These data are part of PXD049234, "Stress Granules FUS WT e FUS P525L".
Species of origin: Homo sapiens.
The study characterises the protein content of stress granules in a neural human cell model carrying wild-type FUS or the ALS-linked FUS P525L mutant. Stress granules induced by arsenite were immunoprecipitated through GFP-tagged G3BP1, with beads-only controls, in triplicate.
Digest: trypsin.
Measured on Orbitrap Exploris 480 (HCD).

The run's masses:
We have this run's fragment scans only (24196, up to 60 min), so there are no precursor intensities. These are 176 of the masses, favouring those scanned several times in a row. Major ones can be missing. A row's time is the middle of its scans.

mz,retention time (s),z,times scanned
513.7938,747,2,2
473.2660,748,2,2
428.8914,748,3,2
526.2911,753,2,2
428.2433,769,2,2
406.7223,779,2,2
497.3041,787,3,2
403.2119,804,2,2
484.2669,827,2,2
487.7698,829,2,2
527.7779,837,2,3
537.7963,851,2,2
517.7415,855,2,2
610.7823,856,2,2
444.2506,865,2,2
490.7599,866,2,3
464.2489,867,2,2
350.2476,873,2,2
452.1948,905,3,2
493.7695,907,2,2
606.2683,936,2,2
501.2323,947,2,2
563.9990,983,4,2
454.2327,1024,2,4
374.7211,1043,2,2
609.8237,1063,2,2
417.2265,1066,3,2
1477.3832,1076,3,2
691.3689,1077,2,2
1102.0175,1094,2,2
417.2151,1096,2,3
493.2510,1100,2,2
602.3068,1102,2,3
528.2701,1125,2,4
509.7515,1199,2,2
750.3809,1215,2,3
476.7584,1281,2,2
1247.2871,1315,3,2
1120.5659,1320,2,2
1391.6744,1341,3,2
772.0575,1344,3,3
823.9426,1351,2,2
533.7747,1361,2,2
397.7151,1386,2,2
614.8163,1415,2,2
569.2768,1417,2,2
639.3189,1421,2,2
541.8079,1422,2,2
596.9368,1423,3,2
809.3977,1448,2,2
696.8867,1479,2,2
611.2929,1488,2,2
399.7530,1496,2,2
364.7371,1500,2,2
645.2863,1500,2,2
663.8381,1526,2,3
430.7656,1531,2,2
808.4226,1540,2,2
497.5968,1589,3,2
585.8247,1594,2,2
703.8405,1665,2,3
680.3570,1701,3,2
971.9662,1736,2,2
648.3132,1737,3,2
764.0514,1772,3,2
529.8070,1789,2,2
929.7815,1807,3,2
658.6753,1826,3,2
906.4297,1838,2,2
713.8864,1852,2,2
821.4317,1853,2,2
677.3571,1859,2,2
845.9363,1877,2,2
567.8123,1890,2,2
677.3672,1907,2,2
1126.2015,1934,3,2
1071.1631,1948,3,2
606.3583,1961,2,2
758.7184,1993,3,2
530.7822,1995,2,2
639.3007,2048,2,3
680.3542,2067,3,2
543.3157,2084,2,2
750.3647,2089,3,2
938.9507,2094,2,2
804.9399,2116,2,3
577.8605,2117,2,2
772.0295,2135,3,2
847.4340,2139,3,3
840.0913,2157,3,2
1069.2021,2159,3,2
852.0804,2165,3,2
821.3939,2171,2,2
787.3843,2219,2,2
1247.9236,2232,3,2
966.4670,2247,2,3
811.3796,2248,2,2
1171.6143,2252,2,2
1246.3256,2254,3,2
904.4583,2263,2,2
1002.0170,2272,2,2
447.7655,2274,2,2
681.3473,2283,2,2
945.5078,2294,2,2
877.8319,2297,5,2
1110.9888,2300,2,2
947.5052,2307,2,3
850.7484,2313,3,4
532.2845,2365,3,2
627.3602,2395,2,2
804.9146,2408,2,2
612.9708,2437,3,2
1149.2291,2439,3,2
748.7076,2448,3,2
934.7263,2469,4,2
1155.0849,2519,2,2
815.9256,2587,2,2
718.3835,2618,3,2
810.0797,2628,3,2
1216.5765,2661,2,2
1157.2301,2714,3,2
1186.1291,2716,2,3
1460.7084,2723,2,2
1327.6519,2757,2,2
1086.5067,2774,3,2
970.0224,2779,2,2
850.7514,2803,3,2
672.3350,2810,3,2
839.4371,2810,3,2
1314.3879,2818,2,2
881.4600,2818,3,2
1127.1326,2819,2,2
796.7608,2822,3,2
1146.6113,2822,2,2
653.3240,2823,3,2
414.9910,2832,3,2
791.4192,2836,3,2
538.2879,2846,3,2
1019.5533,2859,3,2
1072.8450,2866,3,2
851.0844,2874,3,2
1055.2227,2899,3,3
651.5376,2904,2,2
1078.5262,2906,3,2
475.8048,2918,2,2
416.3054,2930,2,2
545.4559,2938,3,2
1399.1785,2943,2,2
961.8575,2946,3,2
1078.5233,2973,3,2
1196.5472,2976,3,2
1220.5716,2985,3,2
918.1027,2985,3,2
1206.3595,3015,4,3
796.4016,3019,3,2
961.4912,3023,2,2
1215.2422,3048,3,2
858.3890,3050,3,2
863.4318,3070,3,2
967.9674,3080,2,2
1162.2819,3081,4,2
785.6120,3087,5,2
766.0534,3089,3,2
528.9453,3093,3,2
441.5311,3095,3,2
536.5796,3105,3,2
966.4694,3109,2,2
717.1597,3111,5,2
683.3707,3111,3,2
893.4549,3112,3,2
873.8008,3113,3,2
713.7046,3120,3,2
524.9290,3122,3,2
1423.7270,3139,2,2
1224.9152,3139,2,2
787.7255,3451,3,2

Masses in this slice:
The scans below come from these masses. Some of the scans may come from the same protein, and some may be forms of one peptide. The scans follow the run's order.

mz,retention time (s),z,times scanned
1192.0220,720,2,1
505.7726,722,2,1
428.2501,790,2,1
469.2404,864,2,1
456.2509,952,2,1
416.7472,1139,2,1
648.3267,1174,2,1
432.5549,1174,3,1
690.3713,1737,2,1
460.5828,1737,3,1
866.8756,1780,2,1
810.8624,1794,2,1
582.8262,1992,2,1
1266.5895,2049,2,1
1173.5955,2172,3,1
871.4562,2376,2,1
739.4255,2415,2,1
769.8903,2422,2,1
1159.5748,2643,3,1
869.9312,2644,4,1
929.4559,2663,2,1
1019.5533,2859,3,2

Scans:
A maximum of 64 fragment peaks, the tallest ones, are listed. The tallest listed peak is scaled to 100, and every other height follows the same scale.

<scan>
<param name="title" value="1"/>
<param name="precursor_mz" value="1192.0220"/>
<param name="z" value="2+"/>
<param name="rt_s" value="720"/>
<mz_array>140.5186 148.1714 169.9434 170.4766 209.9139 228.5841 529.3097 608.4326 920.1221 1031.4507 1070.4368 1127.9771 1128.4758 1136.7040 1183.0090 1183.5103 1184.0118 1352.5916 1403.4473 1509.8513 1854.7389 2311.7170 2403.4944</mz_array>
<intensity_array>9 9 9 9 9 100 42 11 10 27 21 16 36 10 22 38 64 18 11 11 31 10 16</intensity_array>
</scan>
Putative peptide: RQNQQSSSDSGSSSSSEDERPK (low, 60%); or other (low, 40%)
Source protein: Serine/arginine repetitive matrix protein 1 (SRRM1, Q8IYB3), if the peptide is right
Peak assignments: y4+ at 529.3097; b9+ at 1031.4507; b20++ at 1070.4368; precursor-H2O++ at 1183.0090; precursor-NH3++ at 1183.5103; precursor-NH3++ 13C at 1184.0118; y13+ at 1352.5916; b18+ at 1854.7389

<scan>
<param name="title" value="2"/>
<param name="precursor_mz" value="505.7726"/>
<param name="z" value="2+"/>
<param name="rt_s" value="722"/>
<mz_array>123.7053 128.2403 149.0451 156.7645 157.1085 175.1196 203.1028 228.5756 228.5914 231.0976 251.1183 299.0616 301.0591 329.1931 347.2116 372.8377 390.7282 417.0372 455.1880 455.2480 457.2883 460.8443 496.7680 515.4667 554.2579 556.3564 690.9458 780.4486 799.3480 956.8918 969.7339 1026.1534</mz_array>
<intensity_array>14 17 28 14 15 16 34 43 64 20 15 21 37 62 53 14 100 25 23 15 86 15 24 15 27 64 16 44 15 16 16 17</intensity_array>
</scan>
Putative peptide: TESHVKPGR (high, 99%)
Source protein: Synaptosomal-associated protein 47 (SNAP47, Q5SQN1)
Peak assignments: y1-H2O+ at 157.1085; y1+ at 175.1196; a2+ at 203.1028; b2+ at 231.0976; y3+ at 329.1931; y6++ at 347.2116; y7++ at 390.7282; b4+ at 455.1880; y8++ at 455.2480; y4+ at 457.2883; precursor-H2O++ at 496.7680; b5+ at 554.2579; y5+ at 556.3564; y7+ at 780.4486

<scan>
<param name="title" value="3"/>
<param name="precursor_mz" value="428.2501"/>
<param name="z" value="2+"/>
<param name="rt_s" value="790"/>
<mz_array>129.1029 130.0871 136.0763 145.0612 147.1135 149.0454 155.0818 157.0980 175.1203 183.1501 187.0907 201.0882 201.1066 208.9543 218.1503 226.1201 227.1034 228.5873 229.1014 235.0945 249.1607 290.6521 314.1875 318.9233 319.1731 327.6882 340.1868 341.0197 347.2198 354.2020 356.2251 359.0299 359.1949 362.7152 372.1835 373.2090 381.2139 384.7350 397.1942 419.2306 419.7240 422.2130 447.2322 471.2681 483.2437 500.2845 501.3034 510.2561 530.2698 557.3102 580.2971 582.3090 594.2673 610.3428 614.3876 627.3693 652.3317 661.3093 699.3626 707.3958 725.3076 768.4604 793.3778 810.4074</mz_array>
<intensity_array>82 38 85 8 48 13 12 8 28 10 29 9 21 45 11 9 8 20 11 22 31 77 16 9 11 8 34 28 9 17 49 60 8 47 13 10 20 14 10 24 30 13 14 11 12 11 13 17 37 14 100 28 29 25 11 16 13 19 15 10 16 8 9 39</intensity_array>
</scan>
Putative peptide: SGPIKPEK (fairly high, 90%)
Source protein: Tudor domain-containing protein 3 (TDRD3, Q9H7E2)
Peak assignments: y1-H2O+ at 129.1029; y1-NH3+ at 130.0871; b2+ at 145.0612; y1+ at 147.1135; y6-H2O++ at 347.2198; y6++ at 356.2251; y3+ at 373.2090; y7++ at 384.7350; y4+ at 501.3034; y5+ at 614.3876; y7+ at 768.4604
Likely interfering peptide: KNKEEAAEYAK (3+, m/z 427.55): y2+ at 218.1503; y3+ at 381.2139; b4+ at 500.2845; y4+ at 510.2561; y6+ at 652.3317

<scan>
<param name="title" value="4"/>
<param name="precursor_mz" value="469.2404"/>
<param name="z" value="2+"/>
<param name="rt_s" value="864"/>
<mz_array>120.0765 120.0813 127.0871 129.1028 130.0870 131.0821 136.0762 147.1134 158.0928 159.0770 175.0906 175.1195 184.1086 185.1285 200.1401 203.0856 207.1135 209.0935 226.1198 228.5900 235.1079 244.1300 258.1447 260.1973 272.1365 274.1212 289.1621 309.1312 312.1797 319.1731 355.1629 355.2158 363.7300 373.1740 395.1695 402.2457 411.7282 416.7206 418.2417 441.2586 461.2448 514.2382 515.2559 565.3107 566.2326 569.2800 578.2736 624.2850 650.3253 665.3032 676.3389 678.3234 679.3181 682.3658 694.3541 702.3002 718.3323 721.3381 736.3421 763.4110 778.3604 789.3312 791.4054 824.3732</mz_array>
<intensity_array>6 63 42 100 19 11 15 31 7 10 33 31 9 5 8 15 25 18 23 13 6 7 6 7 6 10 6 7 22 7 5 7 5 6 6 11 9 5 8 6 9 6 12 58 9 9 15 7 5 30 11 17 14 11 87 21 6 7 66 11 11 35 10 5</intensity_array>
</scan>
Putative peptide: DKEYLNR (high, 99%)
Source protein: Progesterone-induced-blocking factor 1 (PIBF1, Q8WXW3)
Peak assignments: Imm-Y at 136.0762; y1-NH3+ at 158.0928; y1+ at 175.1195; b2-H2O+ at 226.1198; b2+ at 244.1300; y2-NH3+ at 272.1365; y2+ at 289.1621; b3-H2O+ at 355.1629; b3+ at 373.1740; y3+ at 402.2457; y6++ at 411.7282; y4+ at 565.3107; y5-H2O+ at 676.3389; y5+ at 694.3541

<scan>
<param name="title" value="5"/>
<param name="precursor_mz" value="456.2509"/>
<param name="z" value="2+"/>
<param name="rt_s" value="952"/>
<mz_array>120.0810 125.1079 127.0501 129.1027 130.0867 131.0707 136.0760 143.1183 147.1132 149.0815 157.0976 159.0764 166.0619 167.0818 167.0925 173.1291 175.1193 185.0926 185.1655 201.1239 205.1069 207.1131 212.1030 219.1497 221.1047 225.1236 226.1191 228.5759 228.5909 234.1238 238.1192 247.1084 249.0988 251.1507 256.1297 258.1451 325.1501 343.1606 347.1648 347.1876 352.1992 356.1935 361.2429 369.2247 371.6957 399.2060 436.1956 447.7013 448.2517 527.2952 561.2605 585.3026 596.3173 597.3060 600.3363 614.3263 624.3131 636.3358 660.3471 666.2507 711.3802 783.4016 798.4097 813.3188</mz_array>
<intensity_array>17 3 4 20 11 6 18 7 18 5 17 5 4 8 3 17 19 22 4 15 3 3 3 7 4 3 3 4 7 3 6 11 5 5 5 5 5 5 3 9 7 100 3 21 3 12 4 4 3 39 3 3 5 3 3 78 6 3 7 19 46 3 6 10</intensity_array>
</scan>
Putative peptide: LSPSASPPR (high, 99%)
Source protein: Serine/arginine repetitive matrix protein 1 (SRRM1, Q8IYB3)
Peak assignments: SP-CO internal at 157.0976; SA internal at 159.0764; SP-H2O internal at 167.0818; a2+ at 173.1291; y1+ at 175.1193; SP internal at 185.0926; b2+ at 201.1239; PSA-H2O internal at 238.1192; PSA internal at 256.1297; SPSA internal at 343.1606; y7-H2O++ at 347.1876; y3-NH3+ at 352.1992; y7++ at 356.1935; y3+ at 369.2247; y5+ at 527.2952; y6-H2O+ at 596.3173; y6-NH3+ at 597.3060; y6+ at 614.3263; y7+ at 711.3802; y8+ at 798.4097

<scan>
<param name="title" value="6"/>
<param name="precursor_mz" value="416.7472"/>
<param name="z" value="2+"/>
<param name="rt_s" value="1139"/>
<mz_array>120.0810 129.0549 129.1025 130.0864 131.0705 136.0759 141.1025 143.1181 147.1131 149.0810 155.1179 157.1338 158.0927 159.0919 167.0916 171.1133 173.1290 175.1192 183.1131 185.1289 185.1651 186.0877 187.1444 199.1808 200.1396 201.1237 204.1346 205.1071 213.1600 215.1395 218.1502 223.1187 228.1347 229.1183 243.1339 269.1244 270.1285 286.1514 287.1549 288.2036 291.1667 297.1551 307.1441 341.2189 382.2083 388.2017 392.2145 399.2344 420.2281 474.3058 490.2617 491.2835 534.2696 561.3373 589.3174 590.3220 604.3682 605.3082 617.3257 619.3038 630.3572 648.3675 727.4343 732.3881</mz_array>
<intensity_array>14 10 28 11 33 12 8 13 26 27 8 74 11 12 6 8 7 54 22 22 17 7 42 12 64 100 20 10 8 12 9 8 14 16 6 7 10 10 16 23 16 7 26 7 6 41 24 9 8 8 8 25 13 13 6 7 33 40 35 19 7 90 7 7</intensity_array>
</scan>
Putative peptide: ALSSSVIR (high, 99%)
Source protein: Neuroguidin (NGDN, Q8NEJ9)
Peak assignments: a2+ at 157.1338; y1-NH3+ at 158.0927; y1+ at 175.1192; b2+ at 185.1289; y2+ at 288.2036; y4+ at 474.3058; y5+ at 561.3373; y6-H2O+ at 630.3572; y6+ at 648.3675

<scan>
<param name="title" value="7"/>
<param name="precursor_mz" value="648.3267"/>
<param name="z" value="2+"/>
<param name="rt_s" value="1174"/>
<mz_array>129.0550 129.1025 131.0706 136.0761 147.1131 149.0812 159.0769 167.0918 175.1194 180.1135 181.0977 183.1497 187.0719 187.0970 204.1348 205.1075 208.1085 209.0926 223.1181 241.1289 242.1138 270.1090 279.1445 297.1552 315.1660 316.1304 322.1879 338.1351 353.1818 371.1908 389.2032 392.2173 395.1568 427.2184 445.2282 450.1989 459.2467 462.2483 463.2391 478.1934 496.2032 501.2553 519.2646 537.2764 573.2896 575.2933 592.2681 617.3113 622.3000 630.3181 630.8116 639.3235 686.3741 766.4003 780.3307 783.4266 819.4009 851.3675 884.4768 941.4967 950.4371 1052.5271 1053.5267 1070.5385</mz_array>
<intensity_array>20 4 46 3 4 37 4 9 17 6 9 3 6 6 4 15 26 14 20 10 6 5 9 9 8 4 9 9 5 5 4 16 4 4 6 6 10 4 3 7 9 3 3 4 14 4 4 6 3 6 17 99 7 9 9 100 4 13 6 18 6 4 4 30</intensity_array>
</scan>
Putative peptide: QPEGTPLNHFR (high, 99%)
Source protein: Enhancer of mRNA-decapping protein 4 (EDC4, Q6P2E9)
Peak assignments: GT internal at 159.0769; y1+ at 175.1194; EG internal at 187.0719; b2-H2O+ at 208.1085; b2-NH3+ at 209.0926; y2+ at 322.1879; b3-NH3+ at 338.1351; y6++ at 392.2173; b4-NH3+ at 395.1568; y3+ at 459.2467; y8-H2O++ at 462.2483; b5-NH3+ at 496.2032; y4+ at 573.2896; y10-H2O++ at 575.2933; b6-H2O+ at 592.2681; precursor-H2O++ at 639.3235; y5+ at 686.3741; y6-NH3+ at 766.4003; y6+ at 783.4266; b8-H2O+ at 819.4009; y7+ at 884.4768; y8+ at 941.4967; y9-H2O+ at 1052.5271; y9-H2O+ 13C at 1053.5267; y9+ at 1070.5385

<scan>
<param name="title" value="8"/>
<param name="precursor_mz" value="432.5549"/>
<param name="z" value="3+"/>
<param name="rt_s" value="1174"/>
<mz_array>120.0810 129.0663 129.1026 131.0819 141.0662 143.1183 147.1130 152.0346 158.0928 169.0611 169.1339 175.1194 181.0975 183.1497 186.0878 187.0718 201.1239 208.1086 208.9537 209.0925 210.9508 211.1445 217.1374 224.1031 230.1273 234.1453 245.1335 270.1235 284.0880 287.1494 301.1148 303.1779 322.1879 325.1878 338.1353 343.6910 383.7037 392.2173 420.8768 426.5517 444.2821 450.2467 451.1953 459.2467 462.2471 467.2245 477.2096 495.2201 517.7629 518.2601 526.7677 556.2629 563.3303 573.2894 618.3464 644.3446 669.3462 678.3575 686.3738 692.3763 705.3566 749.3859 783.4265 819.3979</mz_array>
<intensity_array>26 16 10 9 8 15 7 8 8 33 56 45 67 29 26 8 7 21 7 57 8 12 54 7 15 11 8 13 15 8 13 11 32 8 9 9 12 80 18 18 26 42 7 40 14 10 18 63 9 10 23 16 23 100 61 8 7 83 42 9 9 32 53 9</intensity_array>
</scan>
Same neutral mass as scan 7, at another charge and at about the same time. Recurring here: scan 7's y1+, y2+, y3+, y4+, y5+, y6+ and y6++.
Putative peptide: QPEGTPLNHFR (high, 99%)
Source protein: Enhancer of mRNA-decapping protein 4 (EDC4, Q6P2E9)
Peak assignments: Imm-F at 120.0810; y1-NH3+ at 158.0928; EG-H2O internal at 169.0611; y1+ at 175.1194; PL-CO internal at 183.1497; EG internal at 187.0718; b2-H2O+ at 208.1086; b2-NH3+ at 209.0925; PL internal at 211.1445; y3++ at 230.1273; y4++ at 287.1494; y2+ at 322.1879; PLN internal at 325.1878; b3-NH3+ at 338.1353; y5++ at 343.6910; y6-NH3++ at 383.7037; y6++ at 392.2173; precursor-H2O+++ at 426.5517; y3+ at 459.2467; y8-H2O++ at 462.2471; b5-H2O+ at 495.2201; y9-H2O++ at 526.7677; y4-NH3+ at 556.2629; y4+ at 573.2894; y5-NH3+ at 669.3462; y5+ at 686.3738; b7-H2O+ at 705.3566; y6+ at 783.4265; b8-H2O+ at 819.3979

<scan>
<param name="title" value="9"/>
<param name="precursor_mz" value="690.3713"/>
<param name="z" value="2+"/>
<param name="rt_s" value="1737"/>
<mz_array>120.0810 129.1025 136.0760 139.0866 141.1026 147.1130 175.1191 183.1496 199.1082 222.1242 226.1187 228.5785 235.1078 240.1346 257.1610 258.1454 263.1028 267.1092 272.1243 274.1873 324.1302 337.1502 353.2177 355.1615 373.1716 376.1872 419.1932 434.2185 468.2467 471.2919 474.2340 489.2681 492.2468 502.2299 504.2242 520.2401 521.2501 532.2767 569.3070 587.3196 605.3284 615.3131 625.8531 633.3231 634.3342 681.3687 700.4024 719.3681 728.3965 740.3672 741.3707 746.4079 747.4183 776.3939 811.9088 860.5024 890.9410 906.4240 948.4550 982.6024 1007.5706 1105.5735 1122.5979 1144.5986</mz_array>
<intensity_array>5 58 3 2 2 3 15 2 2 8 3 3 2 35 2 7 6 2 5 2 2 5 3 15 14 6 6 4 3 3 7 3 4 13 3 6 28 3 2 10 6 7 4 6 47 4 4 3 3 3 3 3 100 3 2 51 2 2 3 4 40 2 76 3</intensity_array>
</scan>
Putative peptide: EKDFIILSC(cam)VR (high, 99%)
Source protein: Regulator of nonsense transcripts 1 (UPF1, Q92900)
Peak assignments: Imm-F at 120.0810; y1+ at 175.1191; DF-CO internal at 235.1078; b2-H2O+ at 240.1346; y2-NH3+ at 257.1610; b2+ at 258.1454; DF internal at 263.1028; y2+ at 274.1873; b3-H2O+ at 355.1615; b3+ at 373.1716; DFI internal at 376.1872; y3+ at 434.2185; DFII internal at 489.2681; a4+ at 492.2468; b4-H2O+ at 502.2299; y4-NH3+ at 504.2242; b4+ at 520.2401; y4+ at 521.2501; a5+ at 605.3284; b5-H2O+ at 615.3131; y10++ at 625.8531; b5+ at 633.3231; y5+ at 634.3342; precursor-H2O++ at 681.3687; b6-H2O+ at 728.3965; b6+ at 746.4079; y6+ at 747.4183; y7+ at 860.5024; y8+ at 1007.5706; y9-NH3+ at 1105.5735; y9+ at 1122.5979

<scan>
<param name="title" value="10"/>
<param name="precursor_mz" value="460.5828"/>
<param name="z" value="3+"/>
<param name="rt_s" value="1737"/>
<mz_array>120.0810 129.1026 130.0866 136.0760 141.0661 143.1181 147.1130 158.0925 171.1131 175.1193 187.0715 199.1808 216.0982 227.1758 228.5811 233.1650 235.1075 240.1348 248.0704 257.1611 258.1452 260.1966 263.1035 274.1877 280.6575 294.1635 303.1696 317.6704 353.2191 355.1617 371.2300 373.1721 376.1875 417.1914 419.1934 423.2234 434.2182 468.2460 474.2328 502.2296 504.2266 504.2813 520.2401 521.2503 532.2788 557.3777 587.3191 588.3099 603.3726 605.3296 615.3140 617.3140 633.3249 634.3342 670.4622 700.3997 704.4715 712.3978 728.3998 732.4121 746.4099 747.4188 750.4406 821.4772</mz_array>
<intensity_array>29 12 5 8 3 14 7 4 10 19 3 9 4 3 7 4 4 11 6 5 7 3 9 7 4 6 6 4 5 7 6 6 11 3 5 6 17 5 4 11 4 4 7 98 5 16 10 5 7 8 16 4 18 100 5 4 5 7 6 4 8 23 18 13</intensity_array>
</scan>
Same neutral mass as scan 9, in a different charge state and at about the same time. Shared peaks include scan 9's b5+, b6+, y1+, y2+, y3+, y4+, y5+ and y6+.
Putative peptide: EKDFIILSC(cam)VR (high, 99%)
Source protein: Regulator of nonsense transcripts 1 (UPF1, Q92900)
Peak assignments: Imm-F at 120.0810; y1-NH3+ at 158.0925; y1+ at 175.1193; II-CO internal at 199.1808; II internal at 227.1758; DF-CO internal at 235.1075; b2-H2O+ at 240.1348; SC(cam) internal at 248.0704; y2-NH3+ at 257.1611; b2+ at 258.1452; DF internal at 263.1035; y2+ at 274.1877; y5++ at 317.6704; b3-H2O+ at 355.1617; b3+ at 373.1721; DFI internal at 376.1875; y3-NH3+ at 417.1914; y3+ at 434.2182; b4-H2O+ at 502.2296; y4-NH3+ at 504.2266; KDFI internal at 504.2813; b4+ at 520.2401; y4+ at 521.2503; a5+ at 605.3296; b5-H2O+ at 615.3140; y5-NH3+ at 617.3140; b5+ at 633.3249; y5+ at 634.3342; b6-H2O+ at 728.3998; b6+ at 746.4099; y6+ at 747.4188

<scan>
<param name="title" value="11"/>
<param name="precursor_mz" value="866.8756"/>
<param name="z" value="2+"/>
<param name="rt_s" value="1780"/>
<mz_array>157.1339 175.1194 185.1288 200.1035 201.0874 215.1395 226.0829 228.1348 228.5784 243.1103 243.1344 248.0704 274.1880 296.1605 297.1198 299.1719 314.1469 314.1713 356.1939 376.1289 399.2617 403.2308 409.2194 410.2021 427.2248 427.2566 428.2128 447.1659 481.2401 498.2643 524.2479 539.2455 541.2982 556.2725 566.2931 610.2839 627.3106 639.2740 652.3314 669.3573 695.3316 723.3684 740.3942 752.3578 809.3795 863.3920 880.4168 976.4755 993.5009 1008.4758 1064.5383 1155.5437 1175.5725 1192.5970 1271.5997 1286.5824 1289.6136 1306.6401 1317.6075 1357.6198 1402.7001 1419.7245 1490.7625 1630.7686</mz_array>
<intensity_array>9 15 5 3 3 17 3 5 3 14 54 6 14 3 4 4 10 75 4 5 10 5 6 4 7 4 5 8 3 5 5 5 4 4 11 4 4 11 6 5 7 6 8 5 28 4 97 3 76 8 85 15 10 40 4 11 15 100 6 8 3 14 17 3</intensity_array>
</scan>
Putative peptide: SC(cam)QAMFQQIN(deam)DSFR (high, 99%)
Source protein: Enhancer of mRNA-decapping protein 4 (EDC4, Q6P2E9)
Peak assignments: y1+ at 175.1194; b2+ at 248.0704; b3+ at 376.1289; y3+ at 409.2194; b4+ at 447.1659; y4+ at 524.2479; y5+ at 639.2740; y6+ at 752.3578; y7-NH3+ at 863.3920; y7+ at 880.4168; y8+ at 1008.4758; y9+ at 1155.5437; y10+ at 1286.5824; y11+ at 1357.6198

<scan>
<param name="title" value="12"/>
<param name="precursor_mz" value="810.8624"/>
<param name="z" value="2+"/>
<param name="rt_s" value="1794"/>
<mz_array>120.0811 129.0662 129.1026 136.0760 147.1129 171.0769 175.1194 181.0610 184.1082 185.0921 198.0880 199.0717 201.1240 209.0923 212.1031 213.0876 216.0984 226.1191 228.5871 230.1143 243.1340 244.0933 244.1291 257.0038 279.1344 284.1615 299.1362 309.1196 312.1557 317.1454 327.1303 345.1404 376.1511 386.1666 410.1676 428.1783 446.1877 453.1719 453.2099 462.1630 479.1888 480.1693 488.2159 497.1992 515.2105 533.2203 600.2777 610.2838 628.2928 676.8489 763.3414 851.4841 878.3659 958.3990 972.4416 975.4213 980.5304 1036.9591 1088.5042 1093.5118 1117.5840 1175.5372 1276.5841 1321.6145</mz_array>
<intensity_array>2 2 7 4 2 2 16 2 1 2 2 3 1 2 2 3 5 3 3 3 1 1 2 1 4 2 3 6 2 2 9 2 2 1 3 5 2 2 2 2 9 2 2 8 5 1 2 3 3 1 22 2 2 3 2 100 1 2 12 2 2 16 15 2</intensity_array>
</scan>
Putative peptide: ESQTSIPDYFYDR (high, 99%)
Source protein: Tudor domain-containing protein 3 (TDRD3, Q9H7E2)
Peak assignments: Imm-F at 120.0811; Imm-Y at 136.0760; y1+ at 175.1194; PD-CO internal at 185.0921; SQ-H2O internal at 198.0880; b2-H2O+ at 199.0717; SI internal at 201.1240; QT-H2O internal at 212.1031; PD internal at 213.0876; SQ internal at 216.0984; QT internal at 230.1143; a3+ at 317.1454; b3-H2O+ at 327.1303; b3+ at 345.1404; PDY internal at 376.1511; b4-H2O+ at 428.1783; b4+ at 446.1877; y3+ at 453.2099; y7++ at 488.2159; b5-H2O+ at 515.2105; b5+ at 533.2203; y4+ at 600.2777; b6-H2O+ at 628.2928; y5+ at 763.3414; y6+ at 878.3659; y7-NH3+ at 958.3990; y7+ at 975.4213; y8+ at 1088.5042; y9+ at 1175.5372; y10+ at 1276.5841

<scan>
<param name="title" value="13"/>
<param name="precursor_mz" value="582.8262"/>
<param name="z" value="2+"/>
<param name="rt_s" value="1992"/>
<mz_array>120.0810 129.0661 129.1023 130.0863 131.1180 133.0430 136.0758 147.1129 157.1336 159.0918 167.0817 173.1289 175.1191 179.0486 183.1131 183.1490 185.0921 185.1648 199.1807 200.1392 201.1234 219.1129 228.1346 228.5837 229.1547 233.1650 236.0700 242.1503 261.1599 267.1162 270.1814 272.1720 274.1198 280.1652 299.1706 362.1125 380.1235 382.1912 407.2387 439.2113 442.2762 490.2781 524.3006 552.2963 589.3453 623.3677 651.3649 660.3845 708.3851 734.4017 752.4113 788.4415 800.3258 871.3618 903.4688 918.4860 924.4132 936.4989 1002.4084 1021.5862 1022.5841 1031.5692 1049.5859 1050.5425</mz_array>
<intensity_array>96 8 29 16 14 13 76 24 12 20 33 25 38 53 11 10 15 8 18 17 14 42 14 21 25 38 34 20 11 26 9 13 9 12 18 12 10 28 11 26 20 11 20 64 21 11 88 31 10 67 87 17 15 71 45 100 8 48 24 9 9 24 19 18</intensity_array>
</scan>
Putative peptide: MLHGLVTPSLP (high, 99%)
Source protein: Enhancer of mRNA-decapping protein 4 (EDC4, Q6P2E9)
Peak assignments: y2+ at 229.1547; GLV internal at 270.1814; b3+ at 382.1912; HGLV internal at 407.2387; b4+ at 439.2113; a5+ at 524.3006; b5+ at 552.2963; a6+ at 623.3677; b6+ at 651.3649; b7-H2O+ at 734.4017; b7+ at 752.4113; b9-H2O+ at 918.4860; b9+ at 936.4989; a10+ at 1021.5862; a10+ 13C at 1022.5841; b10-H2O+ at 1031.5692; b10+ at 1049.5859

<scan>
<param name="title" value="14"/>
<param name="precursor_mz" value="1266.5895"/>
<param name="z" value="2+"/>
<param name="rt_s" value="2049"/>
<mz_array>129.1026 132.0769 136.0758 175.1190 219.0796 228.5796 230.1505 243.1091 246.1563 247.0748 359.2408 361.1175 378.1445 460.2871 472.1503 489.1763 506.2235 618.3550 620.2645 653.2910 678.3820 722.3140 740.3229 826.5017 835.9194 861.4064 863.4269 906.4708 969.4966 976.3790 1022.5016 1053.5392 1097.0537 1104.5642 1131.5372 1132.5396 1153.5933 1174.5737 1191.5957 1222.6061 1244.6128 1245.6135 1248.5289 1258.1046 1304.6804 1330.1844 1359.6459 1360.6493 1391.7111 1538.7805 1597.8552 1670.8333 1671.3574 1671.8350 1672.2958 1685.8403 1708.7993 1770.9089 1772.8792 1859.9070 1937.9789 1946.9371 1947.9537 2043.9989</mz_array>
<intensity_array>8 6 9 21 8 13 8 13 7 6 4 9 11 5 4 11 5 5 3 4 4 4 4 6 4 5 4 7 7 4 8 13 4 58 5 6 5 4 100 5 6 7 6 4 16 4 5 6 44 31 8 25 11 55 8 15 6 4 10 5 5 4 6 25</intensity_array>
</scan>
Putative peptide: DMNQPSSSFFSISPTSNSSATIAR (high, 99%)
Source protein: Double-stranded RNA-binding protein Staufen homolog 2 (STAU2, Q9NUL3)
Peak assignments: y1+ at 175.1190; a2+ at 219.0796; NQ internal at 243.1091; y2+ at 246.1563; b2+ at 247.0748; y3+ at 359.2408; b3+ at 361.1175; y4+ at 460.2871; b4-NH3+ at 472.1503; b4+ at 489.1763; PSSSF internal at 506.2235; y6+ at 618.3550; PSSSFF internal at 653.2910; y9+ at 906.4708; b9-H2O+ at 976.3790; y20++ at 1022.5016; y11+ at 1104.5642; y12-NH3+ at 1174.5737; y12+ at 1191.5957; y13+ at 1304.6804; y14+ at 1391.7111; y15+ at 1538.7805; y16+ at 1685.8403; y17+ at 1772.8792; y18+ at 1859.9070; y19+ at 1946.9371; y19+ 13C at 1947.9537; y20+ at 2043.9989

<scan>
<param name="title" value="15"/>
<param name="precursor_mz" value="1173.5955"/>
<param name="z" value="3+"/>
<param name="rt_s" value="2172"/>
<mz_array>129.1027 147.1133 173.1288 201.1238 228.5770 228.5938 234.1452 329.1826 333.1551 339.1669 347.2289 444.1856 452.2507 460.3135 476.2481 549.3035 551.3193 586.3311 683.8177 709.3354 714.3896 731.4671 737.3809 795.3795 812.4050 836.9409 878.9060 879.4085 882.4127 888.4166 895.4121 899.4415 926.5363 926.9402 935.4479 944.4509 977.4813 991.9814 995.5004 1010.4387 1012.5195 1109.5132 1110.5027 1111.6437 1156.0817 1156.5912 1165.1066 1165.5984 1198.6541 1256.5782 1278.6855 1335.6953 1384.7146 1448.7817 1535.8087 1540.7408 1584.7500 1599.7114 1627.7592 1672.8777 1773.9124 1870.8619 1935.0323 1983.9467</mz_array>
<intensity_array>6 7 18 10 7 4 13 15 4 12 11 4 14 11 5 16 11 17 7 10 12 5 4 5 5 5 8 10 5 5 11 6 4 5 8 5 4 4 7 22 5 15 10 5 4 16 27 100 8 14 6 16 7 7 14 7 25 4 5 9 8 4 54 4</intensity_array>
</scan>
Putative peptide: none found

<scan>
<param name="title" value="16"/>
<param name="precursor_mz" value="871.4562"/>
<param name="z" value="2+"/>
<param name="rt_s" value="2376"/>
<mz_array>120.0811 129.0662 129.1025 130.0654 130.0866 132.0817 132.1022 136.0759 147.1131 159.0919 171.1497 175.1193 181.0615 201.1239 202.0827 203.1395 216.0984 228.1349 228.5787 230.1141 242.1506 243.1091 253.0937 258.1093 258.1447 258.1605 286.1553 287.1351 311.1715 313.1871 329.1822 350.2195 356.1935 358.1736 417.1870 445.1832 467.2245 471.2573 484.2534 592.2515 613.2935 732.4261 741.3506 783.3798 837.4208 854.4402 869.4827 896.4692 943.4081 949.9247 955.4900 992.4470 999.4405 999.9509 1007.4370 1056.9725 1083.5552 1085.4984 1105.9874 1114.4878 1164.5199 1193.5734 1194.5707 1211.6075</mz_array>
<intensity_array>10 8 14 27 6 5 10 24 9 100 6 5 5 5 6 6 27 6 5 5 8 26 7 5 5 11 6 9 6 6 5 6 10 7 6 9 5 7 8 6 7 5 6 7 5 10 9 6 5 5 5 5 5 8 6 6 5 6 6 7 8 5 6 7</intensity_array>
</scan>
Putative peptide: GGQLQEQLTQQLSQAL (high, 99%)
Source protein: Enhancer of mRNA-decapping protein 4 (EDC4, Q6P2E9)
Peak assignments: y1+ at 132.1022; y2+ at 203.1395; b3+ at 243.1091; SQA internal at 287.1351; QLS-H2O internal at 311.1715; y3-H2O+ at 313.1871; QLS internal at 329.1822; b4+ at 356.1935; TQQ internal at 358.1736; b5-NH3+ at 467.2245; QLTQ internal at 471.2573; b5+ at 484.2534; b6+ at 613.2935; b7+ at 741.3506; b8-NH3+ at 837.4208; b8+ at 854.4402; b9+ at 955.4900; b10+ at 1083.5552; b11-NH3+ at 1194.5707; b11+ at 1211.6075

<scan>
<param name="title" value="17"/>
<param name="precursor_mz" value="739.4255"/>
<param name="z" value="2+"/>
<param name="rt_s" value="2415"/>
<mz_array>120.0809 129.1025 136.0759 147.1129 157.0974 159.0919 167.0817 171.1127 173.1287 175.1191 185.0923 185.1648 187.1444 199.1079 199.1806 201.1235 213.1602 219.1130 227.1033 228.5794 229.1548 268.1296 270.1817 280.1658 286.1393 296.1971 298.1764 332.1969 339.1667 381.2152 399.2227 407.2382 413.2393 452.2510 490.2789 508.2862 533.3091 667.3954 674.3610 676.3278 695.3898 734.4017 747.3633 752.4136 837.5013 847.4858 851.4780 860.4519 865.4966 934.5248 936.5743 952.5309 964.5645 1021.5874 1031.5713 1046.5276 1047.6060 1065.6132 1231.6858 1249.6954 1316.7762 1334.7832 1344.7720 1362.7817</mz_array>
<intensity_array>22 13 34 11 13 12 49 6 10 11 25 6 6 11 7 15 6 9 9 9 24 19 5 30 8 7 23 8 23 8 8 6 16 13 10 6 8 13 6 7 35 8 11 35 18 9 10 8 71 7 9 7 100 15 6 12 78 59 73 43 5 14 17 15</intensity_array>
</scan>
Compared with scan 13, this peptide measures about 313.20 Da heavier. Recurring here: scan 13's y2+. Moved by the same mass: that scan's b3+ to 695.3898 (b6+ here), b4+ to 752.4136 (b7+ here), b5+ to 865.4966 (b8+ here), b6+ to 964.5645 (b9+ here), b7+ to 1065.6132 (b10+ here).
Putative peptide: LSLMLHGLVTPSLP (high, 99%)
Source protein: Enhancer of mRNA-decapping protein 4 (EDC4, Q6P2E9)
Peak assignments: PS-CO internal at 157.0974; PS-H2O internal at 167.0817; GL internal at 171.1127; a2+ at 173.1287; PS internal at 185.0923; LV-CO internal at 185.1648; TP internal at 199.1079; b2+ at 201.1235; LV internal at 213.1602; y2+ at 229.1548; TPS-H2O internal at 268.1296; GLV internal at 270.1817; TPS internal at 286.1393; b3-H2O+ at 296.1971; y3-H2O+ at 298.1764; TPSL internal at 399.2227; HGLV internal at 407.2382; y4+ at 413.2393; b10++ at 533.3091; a6+ at 667.3954; b6+ at 695.3898; b7-H2O+ at 734.4017; b7+ at 752.4136; a8+ at 837.5013; b8-H2O+ at 847.4858; b8+ at 865.4966; a9+ at 936.5743; b9+ at 964.5645; b10-H2O+ at 1047.6060; b10+ at 1065.6132; b12-H2O+ at 1231.6858; b12+ at 1249.6954; a13+ at 1334.7832; b13-H2O+ at 1344.7720; b13+ at 1362.7817

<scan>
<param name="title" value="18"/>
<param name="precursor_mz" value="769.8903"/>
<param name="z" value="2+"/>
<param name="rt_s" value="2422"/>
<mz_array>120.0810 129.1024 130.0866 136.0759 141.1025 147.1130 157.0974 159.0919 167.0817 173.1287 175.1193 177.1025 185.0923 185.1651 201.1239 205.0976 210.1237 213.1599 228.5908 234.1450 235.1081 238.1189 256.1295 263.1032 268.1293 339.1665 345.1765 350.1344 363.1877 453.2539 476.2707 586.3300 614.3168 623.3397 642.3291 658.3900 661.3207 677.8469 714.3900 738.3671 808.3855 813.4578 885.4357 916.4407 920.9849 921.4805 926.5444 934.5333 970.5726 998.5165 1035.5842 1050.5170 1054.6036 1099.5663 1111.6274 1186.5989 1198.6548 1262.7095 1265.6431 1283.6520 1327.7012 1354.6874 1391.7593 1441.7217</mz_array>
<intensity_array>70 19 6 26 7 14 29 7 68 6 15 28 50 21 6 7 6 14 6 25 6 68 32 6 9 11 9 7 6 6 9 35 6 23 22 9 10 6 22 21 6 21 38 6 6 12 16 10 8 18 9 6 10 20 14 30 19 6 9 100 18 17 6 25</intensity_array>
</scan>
Putative peptide: PSAPSTLFDFLESK (high, 99%)
Source protein: Tudor domain-containing protein 3 (TDRD3, Q9H7E2)
Peak assignments: Imm-F at 120.0810; y1-H2O+ at 129.1024; y1-NH3+ at 130.0866; y1+ at 147.1130; a2+ at 157.0974; b2-H2O+ at 167.0817; b2+ at 185.0923; y2+ at 234.1450; FD-CO internal at 235.1081; b3-H2O+ at 238.1189; b3+ at 256.1295; FD internal at 263.1032; y3-H2O+ at 345.1765; y3+ at 363.1877; y4+ at 476.2707; y5+ at 623.3397; y11++ at 642.3291; PSTLFD internal at 661.3207; y12++ at 677.8469; y6+ at 738.3671; y7+ at 885.4357; b9+ at 916.4407; y8+ at 998.5165; y9+ at 1099.5663; y10+ at 1186.5989; y11-H2O+ at 1265.6431; y11+ at 1283.6520; y12+ at 1354.6874; y13+ at 1441.7217

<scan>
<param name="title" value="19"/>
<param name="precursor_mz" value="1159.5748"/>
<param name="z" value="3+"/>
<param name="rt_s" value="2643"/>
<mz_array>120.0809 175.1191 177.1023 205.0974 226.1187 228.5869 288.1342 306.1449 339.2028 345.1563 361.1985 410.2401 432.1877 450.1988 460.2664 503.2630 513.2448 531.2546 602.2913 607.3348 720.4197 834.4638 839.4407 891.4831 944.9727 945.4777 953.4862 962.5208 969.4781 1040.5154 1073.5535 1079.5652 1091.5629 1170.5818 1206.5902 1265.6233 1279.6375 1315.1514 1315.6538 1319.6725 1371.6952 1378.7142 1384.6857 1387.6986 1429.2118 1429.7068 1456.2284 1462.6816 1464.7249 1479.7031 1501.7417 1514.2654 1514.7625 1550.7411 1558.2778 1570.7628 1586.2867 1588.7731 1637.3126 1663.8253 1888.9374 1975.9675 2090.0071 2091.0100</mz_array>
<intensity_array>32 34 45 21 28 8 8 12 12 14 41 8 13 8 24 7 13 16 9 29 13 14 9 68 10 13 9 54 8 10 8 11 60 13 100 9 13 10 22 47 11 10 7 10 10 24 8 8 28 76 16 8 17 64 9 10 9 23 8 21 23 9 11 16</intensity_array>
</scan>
Putative peptide: GFTGSVADLAFAHLNSPQLAC(cam)LDEAGNLFVWR (high, 99%)
Source protein: Enhancer of mRNA-decapping protein 4 (EDC4, Q6P2E9)
Peak assignments: Imm-F at 120.0809; y1+ at 175.1191; a2+ at 177.1023; b2+ at 205.0974; PQ internal at 226.1187; b3-H2O+ at 288.1342; b3+ at 306.1449; PQL internal at 339.2028; b4-H2O+ at 345.1563; y2+ at 361.1985; PQLA internal at 410.2401; b5-H2O+ at 432.1877; b5+ at 450.1988; y3+ at 460.2664; b6-H2O+ at 531.2546; b7-H2O+ at 602.2913; y4+ at 607.3348; y5+ at 720.4197; y6+ at 834.4638; y7+ at 891.4831; y16++ at 944.9727; y16++ 13C at 945.4777; y8+ at 962.5208; y9-H2O+ at 1073.5535; y9+ at 1091.5629; y20++ at 1170.5818; y10+ at 1206.5902; y22++ at 1279.6375; y23++ at 1315.1514; y23++ 13C at 1315.6538; y11+ at 1319.6725; y24++ at 1371.6952; b14+ at 1387.6986; y25++ at 1429.2118; y25++ 13C at 1429.7068; y12-NH3+ at 1462.6816; y26++ at 1464.7249; y12+ at 1479.7031; b15+ at 1501.7417; y27++ at 1514.2654; y27++ 13C at 1514.7625; y13+ at 1550.7411; b16-H2O+ at 1570.7628; y29++ at 1586.2867; b16+ at 1588.7731; y14+ at 1663.8253; y16+ at 1888.9374; y17+ at 1975.9675; y18+ at 2090.0071; y18+ 13C at 2091.0100

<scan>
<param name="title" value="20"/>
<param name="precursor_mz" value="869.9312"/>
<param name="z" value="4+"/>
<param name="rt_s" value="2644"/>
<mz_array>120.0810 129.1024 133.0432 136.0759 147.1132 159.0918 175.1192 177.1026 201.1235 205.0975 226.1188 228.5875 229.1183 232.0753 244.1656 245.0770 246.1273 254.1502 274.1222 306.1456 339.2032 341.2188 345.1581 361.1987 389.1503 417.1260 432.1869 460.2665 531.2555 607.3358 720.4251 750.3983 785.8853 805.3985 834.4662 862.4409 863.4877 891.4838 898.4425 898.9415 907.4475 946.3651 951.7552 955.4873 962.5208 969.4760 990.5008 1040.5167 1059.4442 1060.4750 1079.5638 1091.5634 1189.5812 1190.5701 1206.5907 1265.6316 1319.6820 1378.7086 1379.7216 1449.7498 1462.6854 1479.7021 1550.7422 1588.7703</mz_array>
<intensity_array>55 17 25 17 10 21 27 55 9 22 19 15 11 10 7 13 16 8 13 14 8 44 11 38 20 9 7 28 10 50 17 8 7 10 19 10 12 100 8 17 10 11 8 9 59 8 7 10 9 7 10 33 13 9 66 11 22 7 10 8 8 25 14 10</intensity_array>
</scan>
The same neutral mass as scan 19, in a different charge state and at about the same time. Shared peaks include that scan's y6+, y7+, y8+, y9+, y10+, y11+, y12+ and y13+.
Putative peptide: GFTGSVADLAFAHLNSPQLAC(cam)LDEAGNLFVWR (high, 99%)
Source protein: Enhancer of mRNA-decapping protein 4 (EDC4, Q6P2E9)
Peak assignments: Imm-F at 120.0810; Imm-C(cam) at 133.0432; Imm-W at 159.0918; y1+ at 175.1192; a2+ at 177.1026; DL-CO internal at 201.1235; b2+ at 205.0975; PQ internal at 226.1188; DL internal at 229.1183; AC(cam) internal at 232.0753; DE internal at 245.0770; C(cam)L-CO internal at 246.1273; C(cam)L internal at 274.1222; b3+ at 306.1456; PQL internal at 339.2032; b4-H2O+ at 345.1581; y2+ at 361.1987; C(cam)LD internal at 389.1503; b5-H2O+ at 432.1869; y3+ at 460.2665; b6-H2O+ at 531.2555; y4+ at 607.3358; y5+ at 720.4251; b16-H2O++ at 785.8853; y6+ at 834.4662; y7+ at 891.4838; b18-H2O++ at 898.4425; b18-NH3++ at 898.9415; b18++ at 907.4475; y8+ at 962.5208; b20-H2O++ at 990.5008; y9+ at 1091.5634; y10+ at 1206.5907; y11+ at 1319.6820; y12-NH3+ at 1462.6854; y12+ at 1479.7021; y13+ at 1550.7422; b16+ at 1588.7703

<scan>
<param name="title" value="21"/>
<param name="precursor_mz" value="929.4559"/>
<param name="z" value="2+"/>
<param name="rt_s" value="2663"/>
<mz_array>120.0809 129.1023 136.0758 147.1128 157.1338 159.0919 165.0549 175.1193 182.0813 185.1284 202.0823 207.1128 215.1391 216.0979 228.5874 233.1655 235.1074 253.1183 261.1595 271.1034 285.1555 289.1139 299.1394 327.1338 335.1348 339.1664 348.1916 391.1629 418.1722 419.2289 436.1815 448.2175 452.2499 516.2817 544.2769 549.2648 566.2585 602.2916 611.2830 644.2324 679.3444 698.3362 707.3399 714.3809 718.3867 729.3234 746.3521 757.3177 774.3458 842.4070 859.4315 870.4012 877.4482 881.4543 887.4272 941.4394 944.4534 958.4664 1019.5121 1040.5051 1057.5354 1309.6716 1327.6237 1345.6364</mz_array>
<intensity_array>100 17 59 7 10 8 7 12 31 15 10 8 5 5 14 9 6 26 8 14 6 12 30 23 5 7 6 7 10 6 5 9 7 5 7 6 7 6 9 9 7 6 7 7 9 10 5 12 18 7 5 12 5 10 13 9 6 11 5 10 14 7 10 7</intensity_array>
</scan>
Putative peptide: YYYGNLIAVSNSFLAY (high, 99%)
Source protein: Enhancer of mRNA-decapping protein 4 (EDC4, Q6P2E9)
Peak assignments: Imm-F at 120.0809; Imm-Y at 136.0758; IA-CO internal at 157.1338; y1+ at 182.0813; IA internal at 185.1284; SN internal at 202.0823; FL-CO internal at 233.1655; y2-H2O+ at 235.1074; y2+ at 253.1183; FL internal at 261.1595; SNS-H2O internal at 271.1034; GNL internal at 285.1555; SNS internal at 289.1139; a2+ at 299.1394; b2+ at 327.1338; YGN internal at 335.1348; y3-H2O+ at 348.1916; SFLA internal at 419.2289; SNSF internal at 436.1815; YGNL internal at 448.2175; b5-NH3+ at 644.2324; a6+ at 746.3521; b6-NH3+ at 757.3177; b6+ at 774.3458; a7+ at 859.4315; b7-NH3+ at 870.4012; b7+ at 887.4272; b8-NH3+ at 941.4394; b8+ at 958.4664; b9-NH3+ at 1040.5051; b9+ at 1057.5354; b12-H2O+ at 1327.6237; b12+ at 1345.6364

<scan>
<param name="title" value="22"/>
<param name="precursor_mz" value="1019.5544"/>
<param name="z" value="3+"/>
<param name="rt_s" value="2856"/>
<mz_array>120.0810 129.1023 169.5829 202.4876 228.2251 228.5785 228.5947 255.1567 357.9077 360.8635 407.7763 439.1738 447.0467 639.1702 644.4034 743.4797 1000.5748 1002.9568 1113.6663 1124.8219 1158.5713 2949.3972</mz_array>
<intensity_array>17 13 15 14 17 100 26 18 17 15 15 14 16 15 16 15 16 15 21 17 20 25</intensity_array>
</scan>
Putative peptide: no peptide assigned

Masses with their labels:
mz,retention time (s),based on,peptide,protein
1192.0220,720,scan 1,RQNQQSSSDSGSSSSSEDERPK (uncertain),"SRRM1, if the peptide is right"
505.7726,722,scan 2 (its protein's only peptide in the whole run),TESHVKPGR,SNAP47 (rests on one peptide)
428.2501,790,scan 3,SGPIKPEK,TDRD3
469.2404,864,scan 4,DKEYLNR,PIBF1
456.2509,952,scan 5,LSPSASPPR,SRRM1
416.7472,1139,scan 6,ALSSSVIR,NGDN
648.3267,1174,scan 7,QPEGTPLNHFR,EDC4
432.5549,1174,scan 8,QPEGTPLNHFR,EDC4
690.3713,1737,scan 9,EKDFIILSC(cam)VR,UPF1
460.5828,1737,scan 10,EKDFIILSC(cam)VR,UPF1
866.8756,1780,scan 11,SC(cam)QAMFQQIN(deam)DSFR,EDC4
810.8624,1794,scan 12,ESQTSIPDYFYDR,TDRD3
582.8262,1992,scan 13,MLHGLVTPSLP,EDC4
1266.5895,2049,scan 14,DMNQPSSSFFSISPTSNSSATIAR,STAU2
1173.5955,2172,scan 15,unknown,-
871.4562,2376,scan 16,GGQLQEQLTQQLSQAL,EDC4
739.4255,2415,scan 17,LSLMLHGLVTPSLP,EDC4
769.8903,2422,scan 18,PSAPSTLFDFLESK,TDRD3
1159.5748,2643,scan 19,GFTGSVADLAFAHLNSPQLAC(cam)LDEAGNLFVWR,EDC4
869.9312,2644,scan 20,GFTGSVADLAFAHLNSPQLAC(cam)LDEAGNLFVWR,EDC4
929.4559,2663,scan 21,YYYGNLIAVSNSFLAY,EDC4
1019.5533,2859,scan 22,unknown,-

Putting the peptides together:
- Scans 3, 12 and 18: 3 peptides of Tudor domain-containing protein 3 (TDRD3, Q9H7E2). These scans cover residues 267-280, 444-456 and 535-542 of its 651 residues.
- Scans 7, 8, 11, 13, 16, 17, 19, 20 and 21: 7 peptides of Enhancer of mRNA-decapping protein 4 (EDC4, Q6P2E9). These scans cover residues 132-147, 174-205, 223-233, 1016-1031, 1129-1142 and 1388-1401 of its 1401 residues.